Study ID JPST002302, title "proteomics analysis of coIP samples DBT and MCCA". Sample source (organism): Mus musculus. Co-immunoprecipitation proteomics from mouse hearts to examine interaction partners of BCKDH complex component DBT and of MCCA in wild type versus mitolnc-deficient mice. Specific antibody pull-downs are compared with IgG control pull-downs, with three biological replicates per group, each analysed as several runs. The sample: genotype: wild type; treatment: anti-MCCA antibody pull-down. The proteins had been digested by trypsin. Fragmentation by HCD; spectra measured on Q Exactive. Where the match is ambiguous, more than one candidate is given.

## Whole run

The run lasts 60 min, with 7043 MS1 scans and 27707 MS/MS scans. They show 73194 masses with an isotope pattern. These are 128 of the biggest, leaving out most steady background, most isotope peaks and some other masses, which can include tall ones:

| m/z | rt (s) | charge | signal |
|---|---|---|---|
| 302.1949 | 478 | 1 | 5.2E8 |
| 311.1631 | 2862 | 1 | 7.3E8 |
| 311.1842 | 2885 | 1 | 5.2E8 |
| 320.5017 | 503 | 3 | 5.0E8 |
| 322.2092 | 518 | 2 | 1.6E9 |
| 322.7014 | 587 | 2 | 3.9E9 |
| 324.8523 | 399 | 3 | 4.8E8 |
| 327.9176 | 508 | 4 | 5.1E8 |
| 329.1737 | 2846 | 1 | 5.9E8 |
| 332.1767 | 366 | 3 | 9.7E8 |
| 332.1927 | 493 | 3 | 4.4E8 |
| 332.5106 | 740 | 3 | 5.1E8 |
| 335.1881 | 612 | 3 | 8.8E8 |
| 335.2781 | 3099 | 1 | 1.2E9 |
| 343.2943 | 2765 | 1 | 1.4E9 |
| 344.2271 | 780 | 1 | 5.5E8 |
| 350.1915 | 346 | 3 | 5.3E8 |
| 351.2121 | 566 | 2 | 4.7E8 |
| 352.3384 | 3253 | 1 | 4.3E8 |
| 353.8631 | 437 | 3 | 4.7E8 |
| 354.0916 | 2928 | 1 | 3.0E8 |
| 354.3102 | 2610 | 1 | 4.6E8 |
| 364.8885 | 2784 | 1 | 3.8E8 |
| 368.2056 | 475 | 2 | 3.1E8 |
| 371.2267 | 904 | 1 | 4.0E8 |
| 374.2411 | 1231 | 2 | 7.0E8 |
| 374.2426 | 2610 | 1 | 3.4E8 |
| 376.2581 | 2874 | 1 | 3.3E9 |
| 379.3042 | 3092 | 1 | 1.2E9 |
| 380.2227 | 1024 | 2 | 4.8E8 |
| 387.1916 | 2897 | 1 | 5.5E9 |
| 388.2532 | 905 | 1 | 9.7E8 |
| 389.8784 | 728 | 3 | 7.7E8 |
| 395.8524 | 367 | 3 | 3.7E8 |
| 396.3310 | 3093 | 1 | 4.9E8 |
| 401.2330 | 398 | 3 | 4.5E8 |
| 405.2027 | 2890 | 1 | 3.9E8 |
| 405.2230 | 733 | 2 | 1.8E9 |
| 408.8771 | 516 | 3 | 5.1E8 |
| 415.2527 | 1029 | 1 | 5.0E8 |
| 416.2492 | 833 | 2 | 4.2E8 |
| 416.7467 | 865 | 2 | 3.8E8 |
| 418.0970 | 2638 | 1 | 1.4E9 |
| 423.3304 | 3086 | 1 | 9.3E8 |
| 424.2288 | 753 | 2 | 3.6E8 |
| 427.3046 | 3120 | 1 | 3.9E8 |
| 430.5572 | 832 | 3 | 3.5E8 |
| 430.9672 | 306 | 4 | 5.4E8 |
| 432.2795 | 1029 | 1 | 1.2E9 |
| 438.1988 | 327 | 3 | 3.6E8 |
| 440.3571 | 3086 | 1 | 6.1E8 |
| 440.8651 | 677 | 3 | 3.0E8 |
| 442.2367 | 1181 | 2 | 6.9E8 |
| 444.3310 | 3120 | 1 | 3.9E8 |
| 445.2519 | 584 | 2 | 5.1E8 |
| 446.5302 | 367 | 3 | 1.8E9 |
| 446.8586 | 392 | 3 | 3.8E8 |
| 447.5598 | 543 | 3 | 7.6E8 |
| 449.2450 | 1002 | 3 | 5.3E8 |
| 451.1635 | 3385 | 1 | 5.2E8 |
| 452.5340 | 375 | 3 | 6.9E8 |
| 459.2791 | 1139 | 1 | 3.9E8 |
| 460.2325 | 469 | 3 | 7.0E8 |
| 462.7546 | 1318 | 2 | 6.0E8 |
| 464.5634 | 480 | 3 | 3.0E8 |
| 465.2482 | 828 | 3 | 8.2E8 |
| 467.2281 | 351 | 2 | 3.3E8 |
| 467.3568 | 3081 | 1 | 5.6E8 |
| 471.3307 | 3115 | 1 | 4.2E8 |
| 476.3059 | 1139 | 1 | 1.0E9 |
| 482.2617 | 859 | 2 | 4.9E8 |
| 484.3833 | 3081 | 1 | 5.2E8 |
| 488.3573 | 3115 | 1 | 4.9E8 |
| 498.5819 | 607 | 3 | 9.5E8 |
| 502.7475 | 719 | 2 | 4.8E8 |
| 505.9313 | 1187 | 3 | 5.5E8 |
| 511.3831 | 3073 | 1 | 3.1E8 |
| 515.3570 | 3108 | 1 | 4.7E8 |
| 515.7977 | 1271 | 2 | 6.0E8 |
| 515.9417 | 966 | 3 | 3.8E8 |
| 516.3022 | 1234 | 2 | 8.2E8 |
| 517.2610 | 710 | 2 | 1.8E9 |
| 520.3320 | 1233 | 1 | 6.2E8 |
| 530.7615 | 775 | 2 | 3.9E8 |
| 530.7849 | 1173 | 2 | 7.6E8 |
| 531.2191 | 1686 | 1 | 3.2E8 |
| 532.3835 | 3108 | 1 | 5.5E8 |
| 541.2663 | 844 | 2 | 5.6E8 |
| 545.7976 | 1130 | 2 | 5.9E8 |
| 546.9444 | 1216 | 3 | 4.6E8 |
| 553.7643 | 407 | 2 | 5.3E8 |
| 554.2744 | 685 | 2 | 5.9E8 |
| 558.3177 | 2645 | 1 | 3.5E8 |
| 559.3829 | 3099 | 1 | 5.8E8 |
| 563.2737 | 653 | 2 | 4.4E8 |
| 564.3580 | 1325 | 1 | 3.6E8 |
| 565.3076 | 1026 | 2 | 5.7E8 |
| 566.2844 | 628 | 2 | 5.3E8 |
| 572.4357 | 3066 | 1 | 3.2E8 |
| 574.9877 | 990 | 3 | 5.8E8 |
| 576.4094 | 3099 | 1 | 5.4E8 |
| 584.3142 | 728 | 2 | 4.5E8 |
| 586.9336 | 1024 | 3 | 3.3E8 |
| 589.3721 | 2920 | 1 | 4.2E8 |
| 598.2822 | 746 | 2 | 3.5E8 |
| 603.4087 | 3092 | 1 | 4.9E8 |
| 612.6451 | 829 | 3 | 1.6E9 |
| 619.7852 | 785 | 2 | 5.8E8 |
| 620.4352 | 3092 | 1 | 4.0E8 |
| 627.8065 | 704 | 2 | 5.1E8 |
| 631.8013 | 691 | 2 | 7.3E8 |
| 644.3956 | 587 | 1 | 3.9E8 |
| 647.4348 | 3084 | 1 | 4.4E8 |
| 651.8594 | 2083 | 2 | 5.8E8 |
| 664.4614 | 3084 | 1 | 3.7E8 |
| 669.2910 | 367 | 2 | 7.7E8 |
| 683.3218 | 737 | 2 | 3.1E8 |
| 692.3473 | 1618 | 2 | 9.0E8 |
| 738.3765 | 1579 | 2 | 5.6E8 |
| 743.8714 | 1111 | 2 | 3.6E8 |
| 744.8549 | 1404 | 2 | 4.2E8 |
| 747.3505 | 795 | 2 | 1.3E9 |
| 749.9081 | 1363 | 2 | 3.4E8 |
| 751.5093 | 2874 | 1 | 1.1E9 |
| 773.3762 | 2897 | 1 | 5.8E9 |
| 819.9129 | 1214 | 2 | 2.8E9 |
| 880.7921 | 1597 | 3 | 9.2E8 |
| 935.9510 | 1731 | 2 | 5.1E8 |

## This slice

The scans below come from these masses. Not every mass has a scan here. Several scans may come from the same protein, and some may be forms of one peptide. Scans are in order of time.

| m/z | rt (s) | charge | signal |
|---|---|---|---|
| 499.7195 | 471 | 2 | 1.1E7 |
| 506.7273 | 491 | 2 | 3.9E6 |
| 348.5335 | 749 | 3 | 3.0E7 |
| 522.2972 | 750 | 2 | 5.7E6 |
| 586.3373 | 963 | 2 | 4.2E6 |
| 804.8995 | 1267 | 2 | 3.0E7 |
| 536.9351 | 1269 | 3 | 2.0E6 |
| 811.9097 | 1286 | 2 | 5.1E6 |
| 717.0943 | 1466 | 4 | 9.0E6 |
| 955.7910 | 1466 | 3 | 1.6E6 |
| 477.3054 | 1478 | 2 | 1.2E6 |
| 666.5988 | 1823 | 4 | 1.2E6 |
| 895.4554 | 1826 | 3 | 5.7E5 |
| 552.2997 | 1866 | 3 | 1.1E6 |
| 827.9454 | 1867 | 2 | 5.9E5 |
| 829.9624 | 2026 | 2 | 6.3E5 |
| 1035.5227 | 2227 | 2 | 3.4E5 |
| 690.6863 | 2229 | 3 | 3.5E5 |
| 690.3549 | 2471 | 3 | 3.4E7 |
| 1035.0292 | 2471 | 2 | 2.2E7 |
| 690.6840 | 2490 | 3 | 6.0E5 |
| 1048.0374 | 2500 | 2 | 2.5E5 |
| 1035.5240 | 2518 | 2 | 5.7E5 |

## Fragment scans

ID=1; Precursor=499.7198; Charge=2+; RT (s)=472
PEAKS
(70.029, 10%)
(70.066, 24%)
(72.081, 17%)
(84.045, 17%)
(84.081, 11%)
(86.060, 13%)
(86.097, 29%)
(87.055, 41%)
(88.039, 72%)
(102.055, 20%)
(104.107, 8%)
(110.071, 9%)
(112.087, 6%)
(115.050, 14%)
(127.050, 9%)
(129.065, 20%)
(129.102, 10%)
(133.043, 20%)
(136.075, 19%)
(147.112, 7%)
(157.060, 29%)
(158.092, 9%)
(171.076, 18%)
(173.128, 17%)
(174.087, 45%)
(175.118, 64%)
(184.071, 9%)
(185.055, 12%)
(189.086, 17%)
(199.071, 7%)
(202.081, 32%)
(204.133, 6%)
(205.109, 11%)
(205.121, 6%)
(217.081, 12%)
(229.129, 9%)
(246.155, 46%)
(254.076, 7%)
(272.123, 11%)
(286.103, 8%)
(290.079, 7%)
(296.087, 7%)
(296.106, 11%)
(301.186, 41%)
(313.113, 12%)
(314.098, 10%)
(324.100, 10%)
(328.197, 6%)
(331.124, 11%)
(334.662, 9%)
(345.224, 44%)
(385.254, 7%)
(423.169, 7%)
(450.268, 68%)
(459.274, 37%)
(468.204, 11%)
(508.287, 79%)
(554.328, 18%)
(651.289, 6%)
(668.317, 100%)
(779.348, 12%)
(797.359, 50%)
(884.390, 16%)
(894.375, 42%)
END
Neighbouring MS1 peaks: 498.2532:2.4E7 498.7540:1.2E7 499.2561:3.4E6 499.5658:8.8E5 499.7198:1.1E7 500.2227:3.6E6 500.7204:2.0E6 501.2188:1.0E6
Interpretation: NSEC[Carbamidomethyl]YVAR
Confidence: 99%
Lower-ranked matches: -
From: Titin (Ttn, A2ASS6)
Matched peaks:
175.118	y1
246.155	y2
345.224	y3
508.287	y4
668.317	y5
334.662	y5++
797.359	y6
884.390	y7
202.081	b2
331.124	b3
158.092	y1-NH3
229.129	y2-NH3
328.197	y3-NH3
651.289	y5-NH3
779.348	y6-H2O
184.071	b2-H2O
185.055	b2-NH3
313.113	b3-H2O
314.098	b3-NH3
87.055	a1
174.087	a2
189.086	internal SE-CO
199.071	internal SE-H2O
217.081	internal SE
290.079	internal EC[Carbamidomethyl]
296.106	internal C[Carbamidomethyl]Y-CO
324.100	internal C[Carbamidomethyl]Y
423.169	internal C[Carbamidomethyl]YV
72.081	Imm-V
84.045	Imm-E-H2O
102.055	Imm-E
112.087	Imm-R-NH3
133.043	Imm-C(cam)
136.075	Imm-Y

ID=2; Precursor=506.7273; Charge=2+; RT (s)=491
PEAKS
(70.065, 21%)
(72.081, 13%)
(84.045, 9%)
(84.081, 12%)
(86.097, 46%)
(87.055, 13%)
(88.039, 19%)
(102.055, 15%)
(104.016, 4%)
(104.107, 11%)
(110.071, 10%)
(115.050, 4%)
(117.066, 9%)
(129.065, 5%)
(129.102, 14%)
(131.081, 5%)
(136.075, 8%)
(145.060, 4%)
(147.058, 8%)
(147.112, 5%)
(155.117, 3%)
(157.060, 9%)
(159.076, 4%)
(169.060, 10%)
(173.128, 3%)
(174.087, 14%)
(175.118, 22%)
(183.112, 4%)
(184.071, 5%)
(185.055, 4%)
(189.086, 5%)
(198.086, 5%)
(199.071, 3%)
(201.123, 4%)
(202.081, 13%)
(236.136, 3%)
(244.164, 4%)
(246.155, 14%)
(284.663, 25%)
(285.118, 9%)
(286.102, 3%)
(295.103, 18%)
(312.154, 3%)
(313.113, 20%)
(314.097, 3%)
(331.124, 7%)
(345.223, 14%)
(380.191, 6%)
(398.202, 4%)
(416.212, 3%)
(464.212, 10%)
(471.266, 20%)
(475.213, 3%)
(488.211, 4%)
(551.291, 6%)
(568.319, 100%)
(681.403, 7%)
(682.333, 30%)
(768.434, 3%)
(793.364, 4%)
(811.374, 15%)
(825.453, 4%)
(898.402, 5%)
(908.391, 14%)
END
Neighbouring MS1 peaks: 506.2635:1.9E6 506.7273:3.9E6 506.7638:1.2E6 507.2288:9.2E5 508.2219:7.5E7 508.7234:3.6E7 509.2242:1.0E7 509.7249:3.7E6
Against scan 1, the neutral mass is about 14.01 Da heavier. Shared peaks include scan 1's b2, b3, y1, y2 and y3. Moved by the same mass: scan 1's y5 to 682.333, y6 to 811.374, y7 to 898.402.
Interpretation: NSEC[Propionamide]YVAR
Confidence: 75%
Lower-ranked matches: -
From: Titin (Ttn, A2ASS6), if the peptide is right
Matched peaks:
175.118	y1
246.155	y2
345.223	y3
682.333	y5
811.374	y6
898.402	y7
202.081	b2
331.124	b3
793.364	y6-H2O
184.071	b2-H2O
185.055	b2-NH3
313.113	b3-H2O
314.097	b3-NH3
87.055	a1
174.087	a2
72.081	Imm-V
84.045	Imm-E-H2O
102.055	Imm-E
136.075	Imm-Y

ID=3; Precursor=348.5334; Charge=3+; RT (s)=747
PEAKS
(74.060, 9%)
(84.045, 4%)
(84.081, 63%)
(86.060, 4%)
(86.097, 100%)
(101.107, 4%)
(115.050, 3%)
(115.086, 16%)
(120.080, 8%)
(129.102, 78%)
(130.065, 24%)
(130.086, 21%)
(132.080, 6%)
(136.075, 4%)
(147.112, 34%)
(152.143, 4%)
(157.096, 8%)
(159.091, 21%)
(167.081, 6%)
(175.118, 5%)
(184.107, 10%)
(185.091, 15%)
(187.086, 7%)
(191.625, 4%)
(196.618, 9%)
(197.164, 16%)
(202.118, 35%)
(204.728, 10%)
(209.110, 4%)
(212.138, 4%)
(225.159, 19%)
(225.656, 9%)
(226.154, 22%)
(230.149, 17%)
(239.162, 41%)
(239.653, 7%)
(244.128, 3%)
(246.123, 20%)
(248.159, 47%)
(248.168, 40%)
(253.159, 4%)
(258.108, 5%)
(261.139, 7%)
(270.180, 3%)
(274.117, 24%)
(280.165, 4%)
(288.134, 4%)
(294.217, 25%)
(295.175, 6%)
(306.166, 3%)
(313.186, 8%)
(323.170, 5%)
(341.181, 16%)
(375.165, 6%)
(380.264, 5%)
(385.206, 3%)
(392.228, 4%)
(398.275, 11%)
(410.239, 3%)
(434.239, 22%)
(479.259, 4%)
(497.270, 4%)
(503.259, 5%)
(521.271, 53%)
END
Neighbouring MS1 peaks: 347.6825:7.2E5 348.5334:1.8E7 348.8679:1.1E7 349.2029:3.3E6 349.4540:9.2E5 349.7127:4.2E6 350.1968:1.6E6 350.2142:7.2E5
Interpretation: PKPSISWTK
Confidence: 98%
Lower-ranked matches: -
From: Titin (Ttn, A2ASS6)
Matched peaks:
147.112	y1
74.060	y1++
248.159	y2
434.239	y3
521.271	y4
261.139	y4++
226.154	b2
410.239	b4
129.102	y1-H2O
130.086	y1-NH3
230.149	y2-H2O
209.110	y3-NH3++
503.259	y4-H2O
392.228	b4-H2O
196.618	b4-H2O++
253.159	b5-H2O++
295.175	internal KPS-H2O
313.186	internal KPS
375.165	internal SWT
385.206	internal PSIS
84.081	Imm-K-NH3
86.097	Imm-L/I
101.107	Imm-K
159.091	Imm-W

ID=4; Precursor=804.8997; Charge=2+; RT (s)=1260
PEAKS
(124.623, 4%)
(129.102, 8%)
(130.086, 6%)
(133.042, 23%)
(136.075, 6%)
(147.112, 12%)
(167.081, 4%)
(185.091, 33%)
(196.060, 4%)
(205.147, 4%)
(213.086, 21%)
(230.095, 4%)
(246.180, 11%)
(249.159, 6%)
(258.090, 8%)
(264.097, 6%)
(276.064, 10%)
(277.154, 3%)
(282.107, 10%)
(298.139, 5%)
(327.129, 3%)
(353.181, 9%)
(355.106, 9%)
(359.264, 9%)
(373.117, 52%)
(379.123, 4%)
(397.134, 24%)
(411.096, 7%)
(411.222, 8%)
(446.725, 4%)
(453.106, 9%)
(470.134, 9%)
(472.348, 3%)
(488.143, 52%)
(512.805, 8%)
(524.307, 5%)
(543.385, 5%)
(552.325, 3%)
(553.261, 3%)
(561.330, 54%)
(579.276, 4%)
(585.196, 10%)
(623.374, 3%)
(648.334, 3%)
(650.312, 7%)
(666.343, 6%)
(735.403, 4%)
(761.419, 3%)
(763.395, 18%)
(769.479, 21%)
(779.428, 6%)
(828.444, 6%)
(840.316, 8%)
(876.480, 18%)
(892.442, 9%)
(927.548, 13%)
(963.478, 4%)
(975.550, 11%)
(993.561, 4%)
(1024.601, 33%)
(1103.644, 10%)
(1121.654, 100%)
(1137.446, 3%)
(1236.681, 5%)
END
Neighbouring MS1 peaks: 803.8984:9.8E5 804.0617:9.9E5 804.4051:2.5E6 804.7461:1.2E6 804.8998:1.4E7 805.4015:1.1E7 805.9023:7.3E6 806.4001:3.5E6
Interpretation: DPC[Carbamidomethyl]DPPGTPEAIIVK
Confidence: 99%
Lower-ranked matches: -
From: Titin (Ttn, A2ASS6)
Matched peaks:
147.112	y1
246.180	y2
359.264	y3
472.348	y4
543.385	y5
769.479	y7
927.548	y9
1024.601	y10
512.805	y10++
1121.654	y11
561.330	y11++
1236.681	y12
213.086	b2
373.117	b3
488.143	b4
585.196	b5
840.316	b8
1137.446	b11
129.102	y1-H2O
130.086	y1-NH3
1103.644	y11-H2O
552.325	y11-H2O++
355.106	b3-H2O
470.134	b4-H2O
185.091	a2
230.095	internal PC[Carbamidomethyl]-CO
258.090	internal PC[Carbamidomethyl]
276.064	internal C[Carbamidomethyl]D
298.139	internal PEA
353.181	internal PPGT
411.222	internal PEAI
524.307	internal PEAII
553.261	internal PGTPEA
579.276	internal PPGTPE
623.374	internal PEAIIV
133.042	Imm-C(cam)

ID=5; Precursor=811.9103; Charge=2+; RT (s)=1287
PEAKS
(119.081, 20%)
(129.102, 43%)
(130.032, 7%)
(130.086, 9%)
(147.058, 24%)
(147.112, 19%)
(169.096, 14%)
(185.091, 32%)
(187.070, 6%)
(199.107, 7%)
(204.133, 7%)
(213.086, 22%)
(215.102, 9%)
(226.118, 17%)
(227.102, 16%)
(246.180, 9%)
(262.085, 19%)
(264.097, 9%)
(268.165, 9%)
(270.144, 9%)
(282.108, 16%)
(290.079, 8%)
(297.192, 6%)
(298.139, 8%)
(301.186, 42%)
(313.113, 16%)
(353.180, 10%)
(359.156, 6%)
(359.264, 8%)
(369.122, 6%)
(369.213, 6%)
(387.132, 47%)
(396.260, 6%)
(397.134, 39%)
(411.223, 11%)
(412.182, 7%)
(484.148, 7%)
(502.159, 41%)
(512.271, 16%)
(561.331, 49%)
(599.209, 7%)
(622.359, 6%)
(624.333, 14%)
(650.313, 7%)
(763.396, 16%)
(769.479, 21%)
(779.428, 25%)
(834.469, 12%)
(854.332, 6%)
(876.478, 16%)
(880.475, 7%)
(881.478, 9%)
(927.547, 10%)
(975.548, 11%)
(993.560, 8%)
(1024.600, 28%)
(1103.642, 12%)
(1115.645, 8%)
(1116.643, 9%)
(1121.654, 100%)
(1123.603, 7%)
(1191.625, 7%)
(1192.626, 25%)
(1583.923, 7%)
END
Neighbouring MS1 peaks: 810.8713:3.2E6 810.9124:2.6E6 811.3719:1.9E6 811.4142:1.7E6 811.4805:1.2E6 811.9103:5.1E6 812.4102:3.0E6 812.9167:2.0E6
Against scan 4, the neutral mass is about 14.02 Da heavier. Recurring here: that scan's y1, y2, y3, y7, y9, y10, y11 and y11++. Shifted by that mass: scan 4's b3 to 387.132, b4 to 502.159, b5 to 599.209, b8 to 854.332.
Interpretation: DPC[Propionamide]DPPGTPEAIIVK
Confidence: 90%
Lower-ranked matches: -
From: Titin (Ttn, A2ASS6)
Matched peaks:
147.112	y1
246.180	y2
359.264	y3
769.479	y7
927.547	y9
1024.600	y10
1121.654	y11
561.331	y11++
213.086	b2
387.132	b3
502.159	b4
599.209	b5
854.332	b8
129.102	y1-H2O
130.086	y1-NH3
1103.642	y11-H2O
369.122	b3-H2O
484.148	b4-H2O
185.091	a2
199.107	internal TP
227.102	internal PE
262.085	internal C[Propionamide]D-CO
290.079	internal C[Propionamide]D
298.139	internal PEA
353.180	internal PPGT
411.223	internal PEAI

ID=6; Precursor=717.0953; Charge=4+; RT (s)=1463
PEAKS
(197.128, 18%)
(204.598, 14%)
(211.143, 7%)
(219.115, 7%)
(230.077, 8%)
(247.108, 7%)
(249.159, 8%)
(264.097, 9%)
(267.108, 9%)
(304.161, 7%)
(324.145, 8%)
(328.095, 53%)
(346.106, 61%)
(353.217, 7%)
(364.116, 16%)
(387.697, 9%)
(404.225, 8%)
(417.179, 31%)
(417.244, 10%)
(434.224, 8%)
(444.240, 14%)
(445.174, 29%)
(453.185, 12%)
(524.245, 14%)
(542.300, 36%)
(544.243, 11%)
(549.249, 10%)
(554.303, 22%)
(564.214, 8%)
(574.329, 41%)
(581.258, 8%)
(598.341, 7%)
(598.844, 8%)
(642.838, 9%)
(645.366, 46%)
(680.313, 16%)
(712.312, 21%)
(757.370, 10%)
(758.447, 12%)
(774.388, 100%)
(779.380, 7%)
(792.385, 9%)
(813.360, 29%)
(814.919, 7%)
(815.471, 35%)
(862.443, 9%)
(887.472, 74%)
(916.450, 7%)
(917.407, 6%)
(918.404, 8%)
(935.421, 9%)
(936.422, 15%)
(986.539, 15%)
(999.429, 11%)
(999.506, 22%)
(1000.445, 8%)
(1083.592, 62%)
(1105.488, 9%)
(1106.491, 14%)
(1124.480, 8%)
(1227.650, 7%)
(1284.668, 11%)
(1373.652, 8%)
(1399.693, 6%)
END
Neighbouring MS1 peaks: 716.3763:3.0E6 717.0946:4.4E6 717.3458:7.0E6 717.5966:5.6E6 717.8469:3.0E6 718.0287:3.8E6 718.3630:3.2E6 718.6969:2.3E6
Interpretation: ESM[Oxidation]VVQWHEPINN[Deamidated]GGSPVIGYHLER
Confidence: 95%
Lower-ranked matches: -
From: Titin (Ttn, A2ASS6)
Matched peaks:
304.161	y2
417.244	y3
554.303	y4
774.388	y6
387.697	y6++
887.472	y7
444.240	y7++
986.539	y8
1083.592	y9
542.300	y9++
1227.650	y11
1284.668	y12
642.838	y12++
1399.693	y13
757.370	y14++
862.443	y16++
364.116	b3
346.106	b3-H2O
445.174	b4-H2O
544.243	b5-H2O
1124.480	b9-H2O
197.128	internal PV
211.143	internal PI
230.077	internal NN[Deamidated]
267.108	internal HE
324.145	internal WH
453.185	internal WHE

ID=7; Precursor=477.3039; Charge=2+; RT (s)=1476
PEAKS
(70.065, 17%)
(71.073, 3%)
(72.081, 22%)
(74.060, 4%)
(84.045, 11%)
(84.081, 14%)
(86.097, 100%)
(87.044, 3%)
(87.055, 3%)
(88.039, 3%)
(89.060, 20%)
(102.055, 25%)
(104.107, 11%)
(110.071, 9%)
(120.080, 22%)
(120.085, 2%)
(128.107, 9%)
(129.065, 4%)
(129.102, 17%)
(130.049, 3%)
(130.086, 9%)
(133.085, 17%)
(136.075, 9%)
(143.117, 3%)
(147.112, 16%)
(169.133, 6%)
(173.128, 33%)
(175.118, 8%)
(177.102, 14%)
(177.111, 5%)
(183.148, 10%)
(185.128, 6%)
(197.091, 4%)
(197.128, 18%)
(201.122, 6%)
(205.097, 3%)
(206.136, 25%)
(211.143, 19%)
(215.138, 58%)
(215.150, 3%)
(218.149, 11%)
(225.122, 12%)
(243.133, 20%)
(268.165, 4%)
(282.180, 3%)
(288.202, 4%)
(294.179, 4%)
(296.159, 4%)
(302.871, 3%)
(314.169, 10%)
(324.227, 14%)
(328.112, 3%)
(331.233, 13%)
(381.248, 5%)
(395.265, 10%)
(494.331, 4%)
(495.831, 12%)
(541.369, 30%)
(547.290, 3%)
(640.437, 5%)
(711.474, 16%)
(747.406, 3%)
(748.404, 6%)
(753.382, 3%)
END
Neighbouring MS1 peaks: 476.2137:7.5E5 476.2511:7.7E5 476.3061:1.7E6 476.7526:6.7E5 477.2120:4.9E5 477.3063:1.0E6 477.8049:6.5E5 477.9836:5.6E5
Interpretation: [Acetyl]-SLAVPIIAK
Confidence: 80%
Lower-ranked matches: -
From: Titin (Ttn, A2ASS6), if the peptide is right
Matched peaks:
147.112	y1
218.149	y2
331.233	y3
541.369	y5
640.437	y6
711.474	y7
130.049	b1
243.133	b2
314.169	b3
129.102	y1-H2O
130.086	y1-NH3
201.122	y2-NH3
225.122	b2-H2O
296.159	b3-H2O
102.055	a1
215.138	a2
169.133	internal VP-CO
183.148	internal PI-CO
185.128	internal LA
197.128	internal VP
211.143	internal PI
268.165	internal AVP
324.227	internal PII
381.248	internal LAVP
395.265	internal PIIA
70.065	Imm-P
72.081	Imm-V
84.081	Imm-K-NH3
86.097	Imm-L/I

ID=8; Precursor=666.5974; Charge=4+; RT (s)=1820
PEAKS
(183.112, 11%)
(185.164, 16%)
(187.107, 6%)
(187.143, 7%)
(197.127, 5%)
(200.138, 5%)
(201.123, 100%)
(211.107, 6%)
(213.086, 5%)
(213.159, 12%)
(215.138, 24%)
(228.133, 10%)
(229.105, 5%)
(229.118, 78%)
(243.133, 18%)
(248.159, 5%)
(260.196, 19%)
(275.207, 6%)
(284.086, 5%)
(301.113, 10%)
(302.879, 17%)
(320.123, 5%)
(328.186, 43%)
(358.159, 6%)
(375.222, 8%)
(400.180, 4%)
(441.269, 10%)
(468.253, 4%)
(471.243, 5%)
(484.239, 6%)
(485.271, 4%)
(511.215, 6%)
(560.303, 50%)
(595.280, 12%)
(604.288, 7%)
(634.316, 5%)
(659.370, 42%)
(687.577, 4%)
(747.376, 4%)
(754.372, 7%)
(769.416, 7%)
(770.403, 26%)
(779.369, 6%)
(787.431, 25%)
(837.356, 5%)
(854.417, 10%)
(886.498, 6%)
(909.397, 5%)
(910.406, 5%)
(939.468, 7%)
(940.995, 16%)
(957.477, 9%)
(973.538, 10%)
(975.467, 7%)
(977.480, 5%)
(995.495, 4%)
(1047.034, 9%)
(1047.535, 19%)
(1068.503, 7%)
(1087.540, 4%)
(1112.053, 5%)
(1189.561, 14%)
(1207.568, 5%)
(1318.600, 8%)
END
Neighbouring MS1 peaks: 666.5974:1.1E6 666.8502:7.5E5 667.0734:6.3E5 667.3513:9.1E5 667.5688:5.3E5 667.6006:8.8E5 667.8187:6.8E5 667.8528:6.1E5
Interpretation: DLVIEPDVRPAFSSYSVQVGQDLK selected as M+1
Confidence: 99%
Lower-ranked matches: -
From: Titin (Ttn, A2ASS6)
Matched peaks:
260.196	y2
375.222	y3
560.303	y5
659.370	y6
787.431	y7
886.498	y8
973.538	y9
940.995	y17++
1047.034	y19++
229.118	b2
328.186	b3
441.269	b4
485.271	y4-H2O
769.416	y7-H2O
770.403	y7-NH3
211.107	b2-H2O
201.123	a2
185.164	internal LV-CO
187.107	internal SV
200.138	internal VQ-CO
213.086	internal PD
213.159	internal LV
215.138	internal IE-CO
228.133	internal VQ
243.133	internal IE
301.113	internal GQD
400.180	internal VGQD
468.253	internal PDVR
1047.535	y19++ 13C

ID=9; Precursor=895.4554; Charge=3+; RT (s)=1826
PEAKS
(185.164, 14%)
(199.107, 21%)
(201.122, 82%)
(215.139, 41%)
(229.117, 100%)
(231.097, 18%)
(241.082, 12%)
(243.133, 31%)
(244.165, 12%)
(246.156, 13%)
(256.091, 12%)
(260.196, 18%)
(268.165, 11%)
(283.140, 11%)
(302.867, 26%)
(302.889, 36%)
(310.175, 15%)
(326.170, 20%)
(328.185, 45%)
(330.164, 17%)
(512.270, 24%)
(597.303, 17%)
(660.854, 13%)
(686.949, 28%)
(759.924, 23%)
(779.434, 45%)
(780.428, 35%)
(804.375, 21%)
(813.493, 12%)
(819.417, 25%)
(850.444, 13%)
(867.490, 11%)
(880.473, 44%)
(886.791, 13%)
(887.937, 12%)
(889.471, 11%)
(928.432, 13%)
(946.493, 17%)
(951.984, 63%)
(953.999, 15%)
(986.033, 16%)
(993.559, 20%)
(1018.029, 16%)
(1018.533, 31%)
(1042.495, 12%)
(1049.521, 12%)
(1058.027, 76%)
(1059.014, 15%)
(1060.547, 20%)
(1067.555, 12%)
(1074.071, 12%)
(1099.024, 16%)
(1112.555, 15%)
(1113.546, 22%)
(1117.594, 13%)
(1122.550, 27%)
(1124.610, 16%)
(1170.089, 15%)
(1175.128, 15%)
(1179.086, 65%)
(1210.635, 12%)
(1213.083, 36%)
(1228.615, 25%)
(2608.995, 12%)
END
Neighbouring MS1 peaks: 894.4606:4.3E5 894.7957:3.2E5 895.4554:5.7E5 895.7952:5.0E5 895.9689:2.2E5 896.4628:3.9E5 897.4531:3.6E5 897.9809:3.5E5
Interpretation: DLVIEPDVRPAFSSYSVQVGQDLK and a sodium ion in place of a proton (+21.982 Da), position not fixed by the fragments
Confidence: 40%
Lower-ranked matches: -
From: Titin (Ttn, A2ASS6), if the peptide is right
Matched peaks:
260.196	y2
199.107	y3++
951.984	y17++
1058.027	y19++
1122.550	y20++
1179.086	y21++
1228.615	y22++
819.417	y22+++
229.117	b2
328.185	b3
1213.083	b22++
1049.521	y19-NH3++
1113.546	y20-H2O++
1170.089	y21-H2O++
310.175	b3-H2O
1117.594	b10-NH3
201.122	a2
215.139	internal IE-CO
243.133	internal IE

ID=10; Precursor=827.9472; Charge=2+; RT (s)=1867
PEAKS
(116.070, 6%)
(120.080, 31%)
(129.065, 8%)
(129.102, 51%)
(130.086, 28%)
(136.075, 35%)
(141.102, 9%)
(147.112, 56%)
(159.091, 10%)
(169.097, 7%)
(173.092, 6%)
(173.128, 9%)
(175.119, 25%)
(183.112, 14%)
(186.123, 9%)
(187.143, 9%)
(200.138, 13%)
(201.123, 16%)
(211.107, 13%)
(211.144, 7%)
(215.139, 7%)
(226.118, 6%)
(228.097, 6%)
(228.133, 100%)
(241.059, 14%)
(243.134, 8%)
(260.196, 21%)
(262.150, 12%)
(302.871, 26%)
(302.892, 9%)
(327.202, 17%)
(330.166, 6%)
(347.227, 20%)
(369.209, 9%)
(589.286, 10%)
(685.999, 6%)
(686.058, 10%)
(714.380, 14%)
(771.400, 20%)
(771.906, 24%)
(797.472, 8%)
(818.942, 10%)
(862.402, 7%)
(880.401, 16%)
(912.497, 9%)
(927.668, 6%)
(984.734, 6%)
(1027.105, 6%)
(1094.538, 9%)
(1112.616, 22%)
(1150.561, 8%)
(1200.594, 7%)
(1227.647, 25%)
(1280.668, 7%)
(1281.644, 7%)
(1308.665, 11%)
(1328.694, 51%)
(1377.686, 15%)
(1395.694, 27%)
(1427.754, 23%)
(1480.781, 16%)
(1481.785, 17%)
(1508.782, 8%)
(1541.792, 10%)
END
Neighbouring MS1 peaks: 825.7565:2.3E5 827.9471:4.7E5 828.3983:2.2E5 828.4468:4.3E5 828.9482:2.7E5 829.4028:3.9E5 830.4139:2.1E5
Interpretation: INVTDSLDLTTLSIK + a sodium ion in place of a proton (+21.982 Da) (site open)
Confidence: 90%
Lower-ranked matches: -
From: Titin (Ttn, A2ASS6)
Matched peaks:
147.112	y1
260.196	y2
347.227	y3
912.497	y8
1112.616	y10
1227.647	y11
1328.694	y12
1427.754	y13
714.380	y13++
1541.792	y14
771.400	y14++
228.133	b2
327.202	b3
880.401	b8
1094.538	b10
1308.665	b12
1395.694	b13
1508.782	b14
129.102	y1-H2O
130.086	y1-NH3
211.107	b2-NH3
1377.686	b13-H2O
200.138	a2
1280.668	a12
1480.781	a14
818.942	prec-H2O++
173.128	internal VT-CO
183.112	internal VT-H2O
187.143	internal LT-CO
201.123	internal VT
215.139	internal LT
771.906	y14++ 13C
1481.785	a14 13C

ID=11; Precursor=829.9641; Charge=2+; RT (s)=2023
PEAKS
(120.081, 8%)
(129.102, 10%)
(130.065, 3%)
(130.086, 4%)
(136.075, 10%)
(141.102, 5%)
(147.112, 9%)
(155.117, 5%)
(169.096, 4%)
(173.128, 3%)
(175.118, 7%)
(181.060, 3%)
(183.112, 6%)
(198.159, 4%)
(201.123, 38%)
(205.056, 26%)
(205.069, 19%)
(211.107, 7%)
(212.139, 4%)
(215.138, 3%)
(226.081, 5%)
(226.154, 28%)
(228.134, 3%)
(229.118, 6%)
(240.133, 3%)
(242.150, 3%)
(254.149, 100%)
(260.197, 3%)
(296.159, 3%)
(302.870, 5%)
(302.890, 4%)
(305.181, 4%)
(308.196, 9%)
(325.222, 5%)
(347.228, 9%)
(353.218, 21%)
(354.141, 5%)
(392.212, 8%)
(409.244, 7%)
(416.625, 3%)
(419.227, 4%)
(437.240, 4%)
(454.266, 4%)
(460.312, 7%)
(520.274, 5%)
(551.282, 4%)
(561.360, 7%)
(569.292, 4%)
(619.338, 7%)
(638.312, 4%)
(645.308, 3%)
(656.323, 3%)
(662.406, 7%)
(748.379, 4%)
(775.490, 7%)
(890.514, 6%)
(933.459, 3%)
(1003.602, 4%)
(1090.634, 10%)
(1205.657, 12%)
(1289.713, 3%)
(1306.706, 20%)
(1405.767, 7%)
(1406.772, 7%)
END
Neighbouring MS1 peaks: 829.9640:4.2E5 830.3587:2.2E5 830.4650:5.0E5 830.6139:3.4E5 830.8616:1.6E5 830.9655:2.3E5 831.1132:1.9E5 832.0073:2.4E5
Against scan 10, this peptide measures about 4.03 Da heavier. The peaks in common include that scan's y1, y2 and y3.
Interpretation: [Delta:H(2)C(2)]-INVTDSLDLTTLSIK
Confidence: 85%
Lower-ranked matches: -
From: Titin (Ttn, A2ASS6)
Matched peaks:
147.112	y1
260.197	y2
347.228	y3
460.312	y4
561.360	y5
662.406	y6
775.490	y7
890.514	y8
1003.602	y9
1090.634	y10
1205.657	y11
1306.706	y12
1405.767	y13
254.149	b2
353.218	b3
454.266	b4
569.292	b5
656.323	b6
129.102	y1-H2O
130.086	y1-NH3
437.240	b4-NH3
551.282	b5-H2O
638.312	b6-H2O
226.154	a2
325.222	a3
173.128	internal VT-CO
183.112	internal VT-H2O
201.123	internal VT
215.138	internal LT
229.118	internal LD
1406.772	y13 13C

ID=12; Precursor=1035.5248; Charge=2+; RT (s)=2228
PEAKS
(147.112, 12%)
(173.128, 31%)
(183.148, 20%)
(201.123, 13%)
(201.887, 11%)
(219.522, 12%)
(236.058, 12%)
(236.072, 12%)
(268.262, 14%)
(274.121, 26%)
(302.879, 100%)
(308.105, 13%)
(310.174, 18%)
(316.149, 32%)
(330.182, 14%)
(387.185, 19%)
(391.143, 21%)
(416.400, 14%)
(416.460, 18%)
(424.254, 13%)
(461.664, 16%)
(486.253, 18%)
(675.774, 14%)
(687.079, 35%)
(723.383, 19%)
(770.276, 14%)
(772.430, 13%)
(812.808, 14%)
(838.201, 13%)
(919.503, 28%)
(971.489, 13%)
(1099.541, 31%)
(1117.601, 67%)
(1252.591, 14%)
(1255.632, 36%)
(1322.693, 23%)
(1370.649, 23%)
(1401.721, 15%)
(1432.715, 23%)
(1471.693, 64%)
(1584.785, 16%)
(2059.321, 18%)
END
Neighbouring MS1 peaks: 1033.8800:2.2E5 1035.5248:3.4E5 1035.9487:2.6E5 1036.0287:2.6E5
Interpretation: SLDAVITN[Deamidated]LTQGEEYLFR
Confidence: 90%
Lower-ranked matches: -
From: Titin (Ttn, A2ASS6)
Matched peaks:
1255.632	y10
1370.649	y11
1471.693	y12
1584.785	y13
201.123	b2
316.149	b3
387.185	b4
486.253	b5
173.128	a2

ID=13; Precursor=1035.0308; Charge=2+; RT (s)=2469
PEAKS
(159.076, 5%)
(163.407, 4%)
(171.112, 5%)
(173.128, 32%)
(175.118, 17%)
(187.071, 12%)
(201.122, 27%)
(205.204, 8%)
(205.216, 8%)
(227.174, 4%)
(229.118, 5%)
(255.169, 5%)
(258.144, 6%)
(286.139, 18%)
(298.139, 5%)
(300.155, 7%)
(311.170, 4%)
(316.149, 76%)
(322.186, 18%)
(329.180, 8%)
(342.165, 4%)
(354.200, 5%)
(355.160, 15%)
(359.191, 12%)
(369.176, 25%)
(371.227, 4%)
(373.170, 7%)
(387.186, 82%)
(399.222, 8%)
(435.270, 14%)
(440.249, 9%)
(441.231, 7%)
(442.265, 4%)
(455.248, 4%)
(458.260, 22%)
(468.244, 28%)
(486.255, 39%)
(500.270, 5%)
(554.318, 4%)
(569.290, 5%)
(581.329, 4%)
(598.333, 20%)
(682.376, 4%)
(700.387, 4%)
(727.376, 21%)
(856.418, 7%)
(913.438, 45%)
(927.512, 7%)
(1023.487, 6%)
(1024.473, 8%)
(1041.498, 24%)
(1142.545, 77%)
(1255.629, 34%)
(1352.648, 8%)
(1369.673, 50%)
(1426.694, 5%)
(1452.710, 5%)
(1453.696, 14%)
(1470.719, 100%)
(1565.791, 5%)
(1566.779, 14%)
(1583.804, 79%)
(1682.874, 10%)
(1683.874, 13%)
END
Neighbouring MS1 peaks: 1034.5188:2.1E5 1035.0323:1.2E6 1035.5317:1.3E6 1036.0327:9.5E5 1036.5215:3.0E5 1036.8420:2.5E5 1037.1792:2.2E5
Against scan 12, the neutral mass is about 0.99 Da lighter. Shared peaks include that scan's b2, b3, b4, b5 and y10. Shifted by that mass: that scan's y11 to 1369.673, y12 to 1470.719, y13 to 1583.804.
Interpretation: SLDAVITNLTQGEEYLFR
Confidence: 99%
Lower-ranked matches: -
From: Titin (Ttn, A2ASS6)
Matched peaks:
175.118	y1
322.186	y2
435.270	y3
598.333	y4
727.376	y5
856.418	y6
913.438	y7
1041.498	y8
1142.545	y9
1255.629	y10
1369.673	y11
1470.719	y12
1583.804	y13
1682.874	y14
201.122	b2
316.149	b3
387.186	b4
486.255	b5
700.387	b7
927.512	b9
1023.487	y8-H2O
1024.473	y8-NH3
1352.648	y11-NH3
1452.710	y12-H2O
1565.791	y13-H2O
1566.779	y13-NH3
298.139	b3-H2O
369.176	b4-H2O
468.244	b5-H2O
581.329	b6-H2O
682.376	b7-H2O
173.128	a2
359.191	a4
458.260	a5
159.076	internal DA-CO
171.112	internal AV
187.071	internal DA
229.118	internal LD
286.139	internal DAV
300.155	internal LDA
311.170	internal ITN-H2O
329.180	internal ITN
399.222	internal LDAV
442.265	internal ITNL
1683.874	y14 13C

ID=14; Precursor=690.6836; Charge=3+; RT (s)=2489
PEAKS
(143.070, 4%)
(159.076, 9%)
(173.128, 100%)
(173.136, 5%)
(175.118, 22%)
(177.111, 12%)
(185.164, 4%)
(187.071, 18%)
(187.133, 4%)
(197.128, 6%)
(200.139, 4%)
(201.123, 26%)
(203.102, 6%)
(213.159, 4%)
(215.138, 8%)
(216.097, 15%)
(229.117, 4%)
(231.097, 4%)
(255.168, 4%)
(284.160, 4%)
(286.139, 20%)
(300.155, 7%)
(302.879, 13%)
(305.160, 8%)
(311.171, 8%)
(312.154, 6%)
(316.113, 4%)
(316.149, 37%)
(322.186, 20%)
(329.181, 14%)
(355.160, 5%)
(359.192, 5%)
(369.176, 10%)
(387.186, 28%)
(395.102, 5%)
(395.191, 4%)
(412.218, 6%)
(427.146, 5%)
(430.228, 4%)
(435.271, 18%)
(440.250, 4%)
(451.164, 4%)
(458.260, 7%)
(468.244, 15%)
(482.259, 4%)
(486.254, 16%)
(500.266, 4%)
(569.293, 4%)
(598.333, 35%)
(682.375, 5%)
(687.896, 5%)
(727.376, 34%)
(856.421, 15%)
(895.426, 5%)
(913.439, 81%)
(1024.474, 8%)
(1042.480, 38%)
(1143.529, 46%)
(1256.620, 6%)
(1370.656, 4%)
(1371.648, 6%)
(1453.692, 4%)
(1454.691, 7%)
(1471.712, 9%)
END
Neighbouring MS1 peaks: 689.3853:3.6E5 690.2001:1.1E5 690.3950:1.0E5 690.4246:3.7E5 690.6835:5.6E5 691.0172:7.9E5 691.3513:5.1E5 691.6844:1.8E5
Same neutral mass as scan 12, at another charge, but 4 min later. A modification may sit on another residue here, which would move the fragments between the two sites. The peaks in common include that scan's b2, b3, b4, b5, y11 and y12.
Interpretation: SLDAVITNLTQ[Deamidated]GEEYLFR
Confidence: 99%
Lower-ranked matches: -
From: Titin (Ttn, A2ASS6)
Matched peaks:
175.118	y1
322.186	y2
435.271	y3
598.333	y4
727.376	y5
856.421	y6
913.439	y7
1042.480	y8
1143.529	y9
1256.620	y10
1370.656	y11
1471.712	y12
201.123	b2
316.149	b3
387.186	b4
486.254	b5
305.160	y2-NH3
895.426	y7-H2O
1024.474	y8-H2O
1453.692	y12-H2O
369.176	b4-H2O
468.244	b5-H2O
682.375	b7-H2O
1454.691	b14-H2O
173.128	a2
359.192	a4
458.260	a5
159.076	internal DA-CO
185.164	internal VI-CO
187.071	internal DA
197.128	internal IT-H2O
203.102	internal TQ[Deamidated]-CO
213.159	internal VI
215.138	internal IT
216.097	internal TN
229.117	internal LD
231.097	internal TQ[Deamidated]
286.139	internal DAV
300.155	internal LDA
311.171	internal ITN-H2O
316.113	internal Q[Deamidated]GE
329.181	internal ITN
430.228	internal TNLT
1371.648	y11 13C

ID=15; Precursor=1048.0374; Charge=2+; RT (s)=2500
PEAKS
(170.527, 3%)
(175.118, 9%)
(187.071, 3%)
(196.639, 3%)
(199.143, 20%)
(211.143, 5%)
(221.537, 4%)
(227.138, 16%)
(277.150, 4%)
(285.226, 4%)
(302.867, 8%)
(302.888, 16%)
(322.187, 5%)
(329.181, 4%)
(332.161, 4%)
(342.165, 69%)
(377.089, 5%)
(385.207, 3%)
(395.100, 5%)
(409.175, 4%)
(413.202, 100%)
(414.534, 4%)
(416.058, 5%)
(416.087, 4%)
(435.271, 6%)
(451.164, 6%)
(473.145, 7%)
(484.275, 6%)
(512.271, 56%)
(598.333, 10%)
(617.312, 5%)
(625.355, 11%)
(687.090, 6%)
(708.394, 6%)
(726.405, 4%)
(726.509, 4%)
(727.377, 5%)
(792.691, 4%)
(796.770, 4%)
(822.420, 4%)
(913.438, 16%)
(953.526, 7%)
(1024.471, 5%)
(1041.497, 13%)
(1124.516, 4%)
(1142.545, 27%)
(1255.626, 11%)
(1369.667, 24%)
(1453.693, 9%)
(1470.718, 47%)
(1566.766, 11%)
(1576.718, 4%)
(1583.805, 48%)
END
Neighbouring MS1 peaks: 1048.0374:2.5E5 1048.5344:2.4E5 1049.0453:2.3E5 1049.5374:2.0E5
Against scan 13, the neutral mass is about 26.01 Da heavier. Recurring here: scan 13's y5, y7, y8, y9, y10, y11, y12 and y13. Shifted by that mass: that scan's b2 to 227.138, b3 to 342.165, b4 to 413.202, b5 to 512.271, b7 to 726.405.
Interpretation: [Delta:H(2)C(2)]-SLDAVITNLTQGEEYLFR
Confidence: 90%
Lower-ranked matches: -
From: Titin (Ttn, A2ASS6)
Matched peaks:
175.118	y1
322.187	y2
435.271	y3
598.333	y4
727.377	y5
913.438	y7
1041.497	y8
1142.545	y9
1255.626	y10
1369.667	y11
1470.718	y12
1583.805	y13
227.138	b2
342.165	b3
413.202	b4
512.271	b5
625.355	b6
726.405	b7
953.526	b9
1024.471	y8-NH3
1453.693	y12-NH3
1566.766	y13-NH3
708.394	b7-H2O
199.143	a2
385.207	a4
484.275	a5
187.071	internal DA
329.181	internal ITN

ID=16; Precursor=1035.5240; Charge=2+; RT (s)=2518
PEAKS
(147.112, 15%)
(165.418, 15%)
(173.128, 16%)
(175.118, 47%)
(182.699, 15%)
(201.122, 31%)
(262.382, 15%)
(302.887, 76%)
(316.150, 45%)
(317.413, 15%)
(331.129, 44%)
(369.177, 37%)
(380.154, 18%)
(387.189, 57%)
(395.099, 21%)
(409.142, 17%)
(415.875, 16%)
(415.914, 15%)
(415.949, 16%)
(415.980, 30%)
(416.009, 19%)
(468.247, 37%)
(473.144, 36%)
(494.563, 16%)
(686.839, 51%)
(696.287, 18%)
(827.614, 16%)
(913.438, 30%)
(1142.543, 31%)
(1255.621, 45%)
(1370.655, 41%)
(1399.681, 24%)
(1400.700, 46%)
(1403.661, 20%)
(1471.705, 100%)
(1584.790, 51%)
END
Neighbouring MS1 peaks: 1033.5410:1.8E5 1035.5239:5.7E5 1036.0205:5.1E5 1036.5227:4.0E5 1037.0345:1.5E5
The same precursor as scan 12, but 5 min later. Recurring here: that scan's b2, b3, b4, y10, y11, y12 and y13.
Interpretation: SLDAVITN[Deamidated]LTQGEEYLFR
Confidence: 99%
Lower-ranked matches: -
From: Titin (Ttn, A2ASS6)
Matched peaks:
175.118	y1
913.438	y7
1142.543	y9
1255.621	y10
1370.655	y11
1471.705	y12
1584.790	y13
201.122	b2
316.150	b3
387.189	b4
369.177	b4-H2O
468.247	b5-H2O
173.128	a2

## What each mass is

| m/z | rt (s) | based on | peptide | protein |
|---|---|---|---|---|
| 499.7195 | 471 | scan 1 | NSEC[Carbamidomethyl]YVAR | Ttn |
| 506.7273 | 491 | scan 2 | NSEC[Propionamide]YVAR (uncertain) | Ttn, if the peptide is right |
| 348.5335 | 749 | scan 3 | PKPSISWTK | Ttn |
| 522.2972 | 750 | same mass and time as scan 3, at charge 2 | PKPSISWTK | Ttn |
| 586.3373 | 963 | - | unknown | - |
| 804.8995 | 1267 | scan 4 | DPC[Carbamidomethyl]DPPGTPEAIIVK | Ttn |
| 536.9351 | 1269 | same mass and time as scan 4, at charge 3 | DPC[Carbamidomethyl]DPPGTPEAIIVK | Ttn |
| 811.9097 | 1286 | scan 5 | DPC[Propionamide]DPPGTPEAIIVK | Ttn |
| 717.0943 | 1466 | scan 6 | ESM[Oxidation]VVQWHEPINN[Deamidated]GGSPVIGYHLER | Ttn |
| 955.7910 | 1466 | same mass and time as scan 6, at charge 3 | ESM[Oxidation]VVQWHEPINN[Deamidated]GGSPVIGYHLER | Ttn |
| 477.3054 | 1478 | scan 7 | [Acetyl]-SLAVPIIAK (uncertain) | Ttn, if the peptide is right |
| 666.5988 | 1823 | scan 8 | DLVIEPDVRPAFSSYSVQVGQDLK selected as M+1 | Ttn |
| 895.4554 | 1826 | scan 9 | DLVIEPDVRPAFSSYSVQVGQDLK, carrying a sodium ion in place of a proton (+21.982 Da) at an undetermined site (only a guess) | Ttn, if the peptide is right |
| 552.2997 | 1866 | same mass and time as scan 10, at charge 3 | INVTDSLDLTTLSIK with a sodium ion in place of a proton (+21.982 Da) (unlocalised) | Ttn |
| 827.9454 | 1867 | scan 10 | INVTDSLDLTTLSIK and a sodium ion in place of a proton (+21.982 Da), position not fixed by the fragments | Ttn |
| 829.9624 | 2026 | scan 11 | [Delta:H(2)C(2)]-INVTDSLDLTTLSIK | Ttn |
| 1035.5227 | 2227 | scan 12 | SLDAVITN[Deamidated]LTQGEEYLFR | Ttn |
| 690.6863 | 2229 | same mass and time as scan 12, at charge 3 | SLDAVITN[Deamidated]LTQGEEYLFR | Ttn |
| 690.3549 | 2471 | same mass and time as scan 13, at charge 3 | SLDAVITNLTQGEEYLFR | Ttn |
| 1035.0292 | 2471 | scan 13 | SLDAVITNLTQGEEYLFR | Ttn |
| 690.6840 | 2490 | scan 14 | SLDAVITNLTQ[Deamidated]GEEYLFR | Ttn |
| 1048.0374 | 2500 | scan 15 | [Delta:H(2)C(2)]-SLDAVITNLTQGEEYLFR | Ttn |
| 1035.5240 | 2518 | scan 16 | SLDAVITN[Deamidated]LTQGEEYLFR | Ttn |

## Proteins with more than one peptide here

- Scans 1, 3, 4, 5, 6, 8, 10, 11, 12, 13, 14, 15 and 16: 7 peptides of Titin (Ttn, A2ASS6). These scans cover residues 24974-24991, 25014-25037, 25046-25054, 25065-25079, 25226-25250 and 25300-25322 of its 35213 residues. Scans 2, 7 and 9 may belong here too.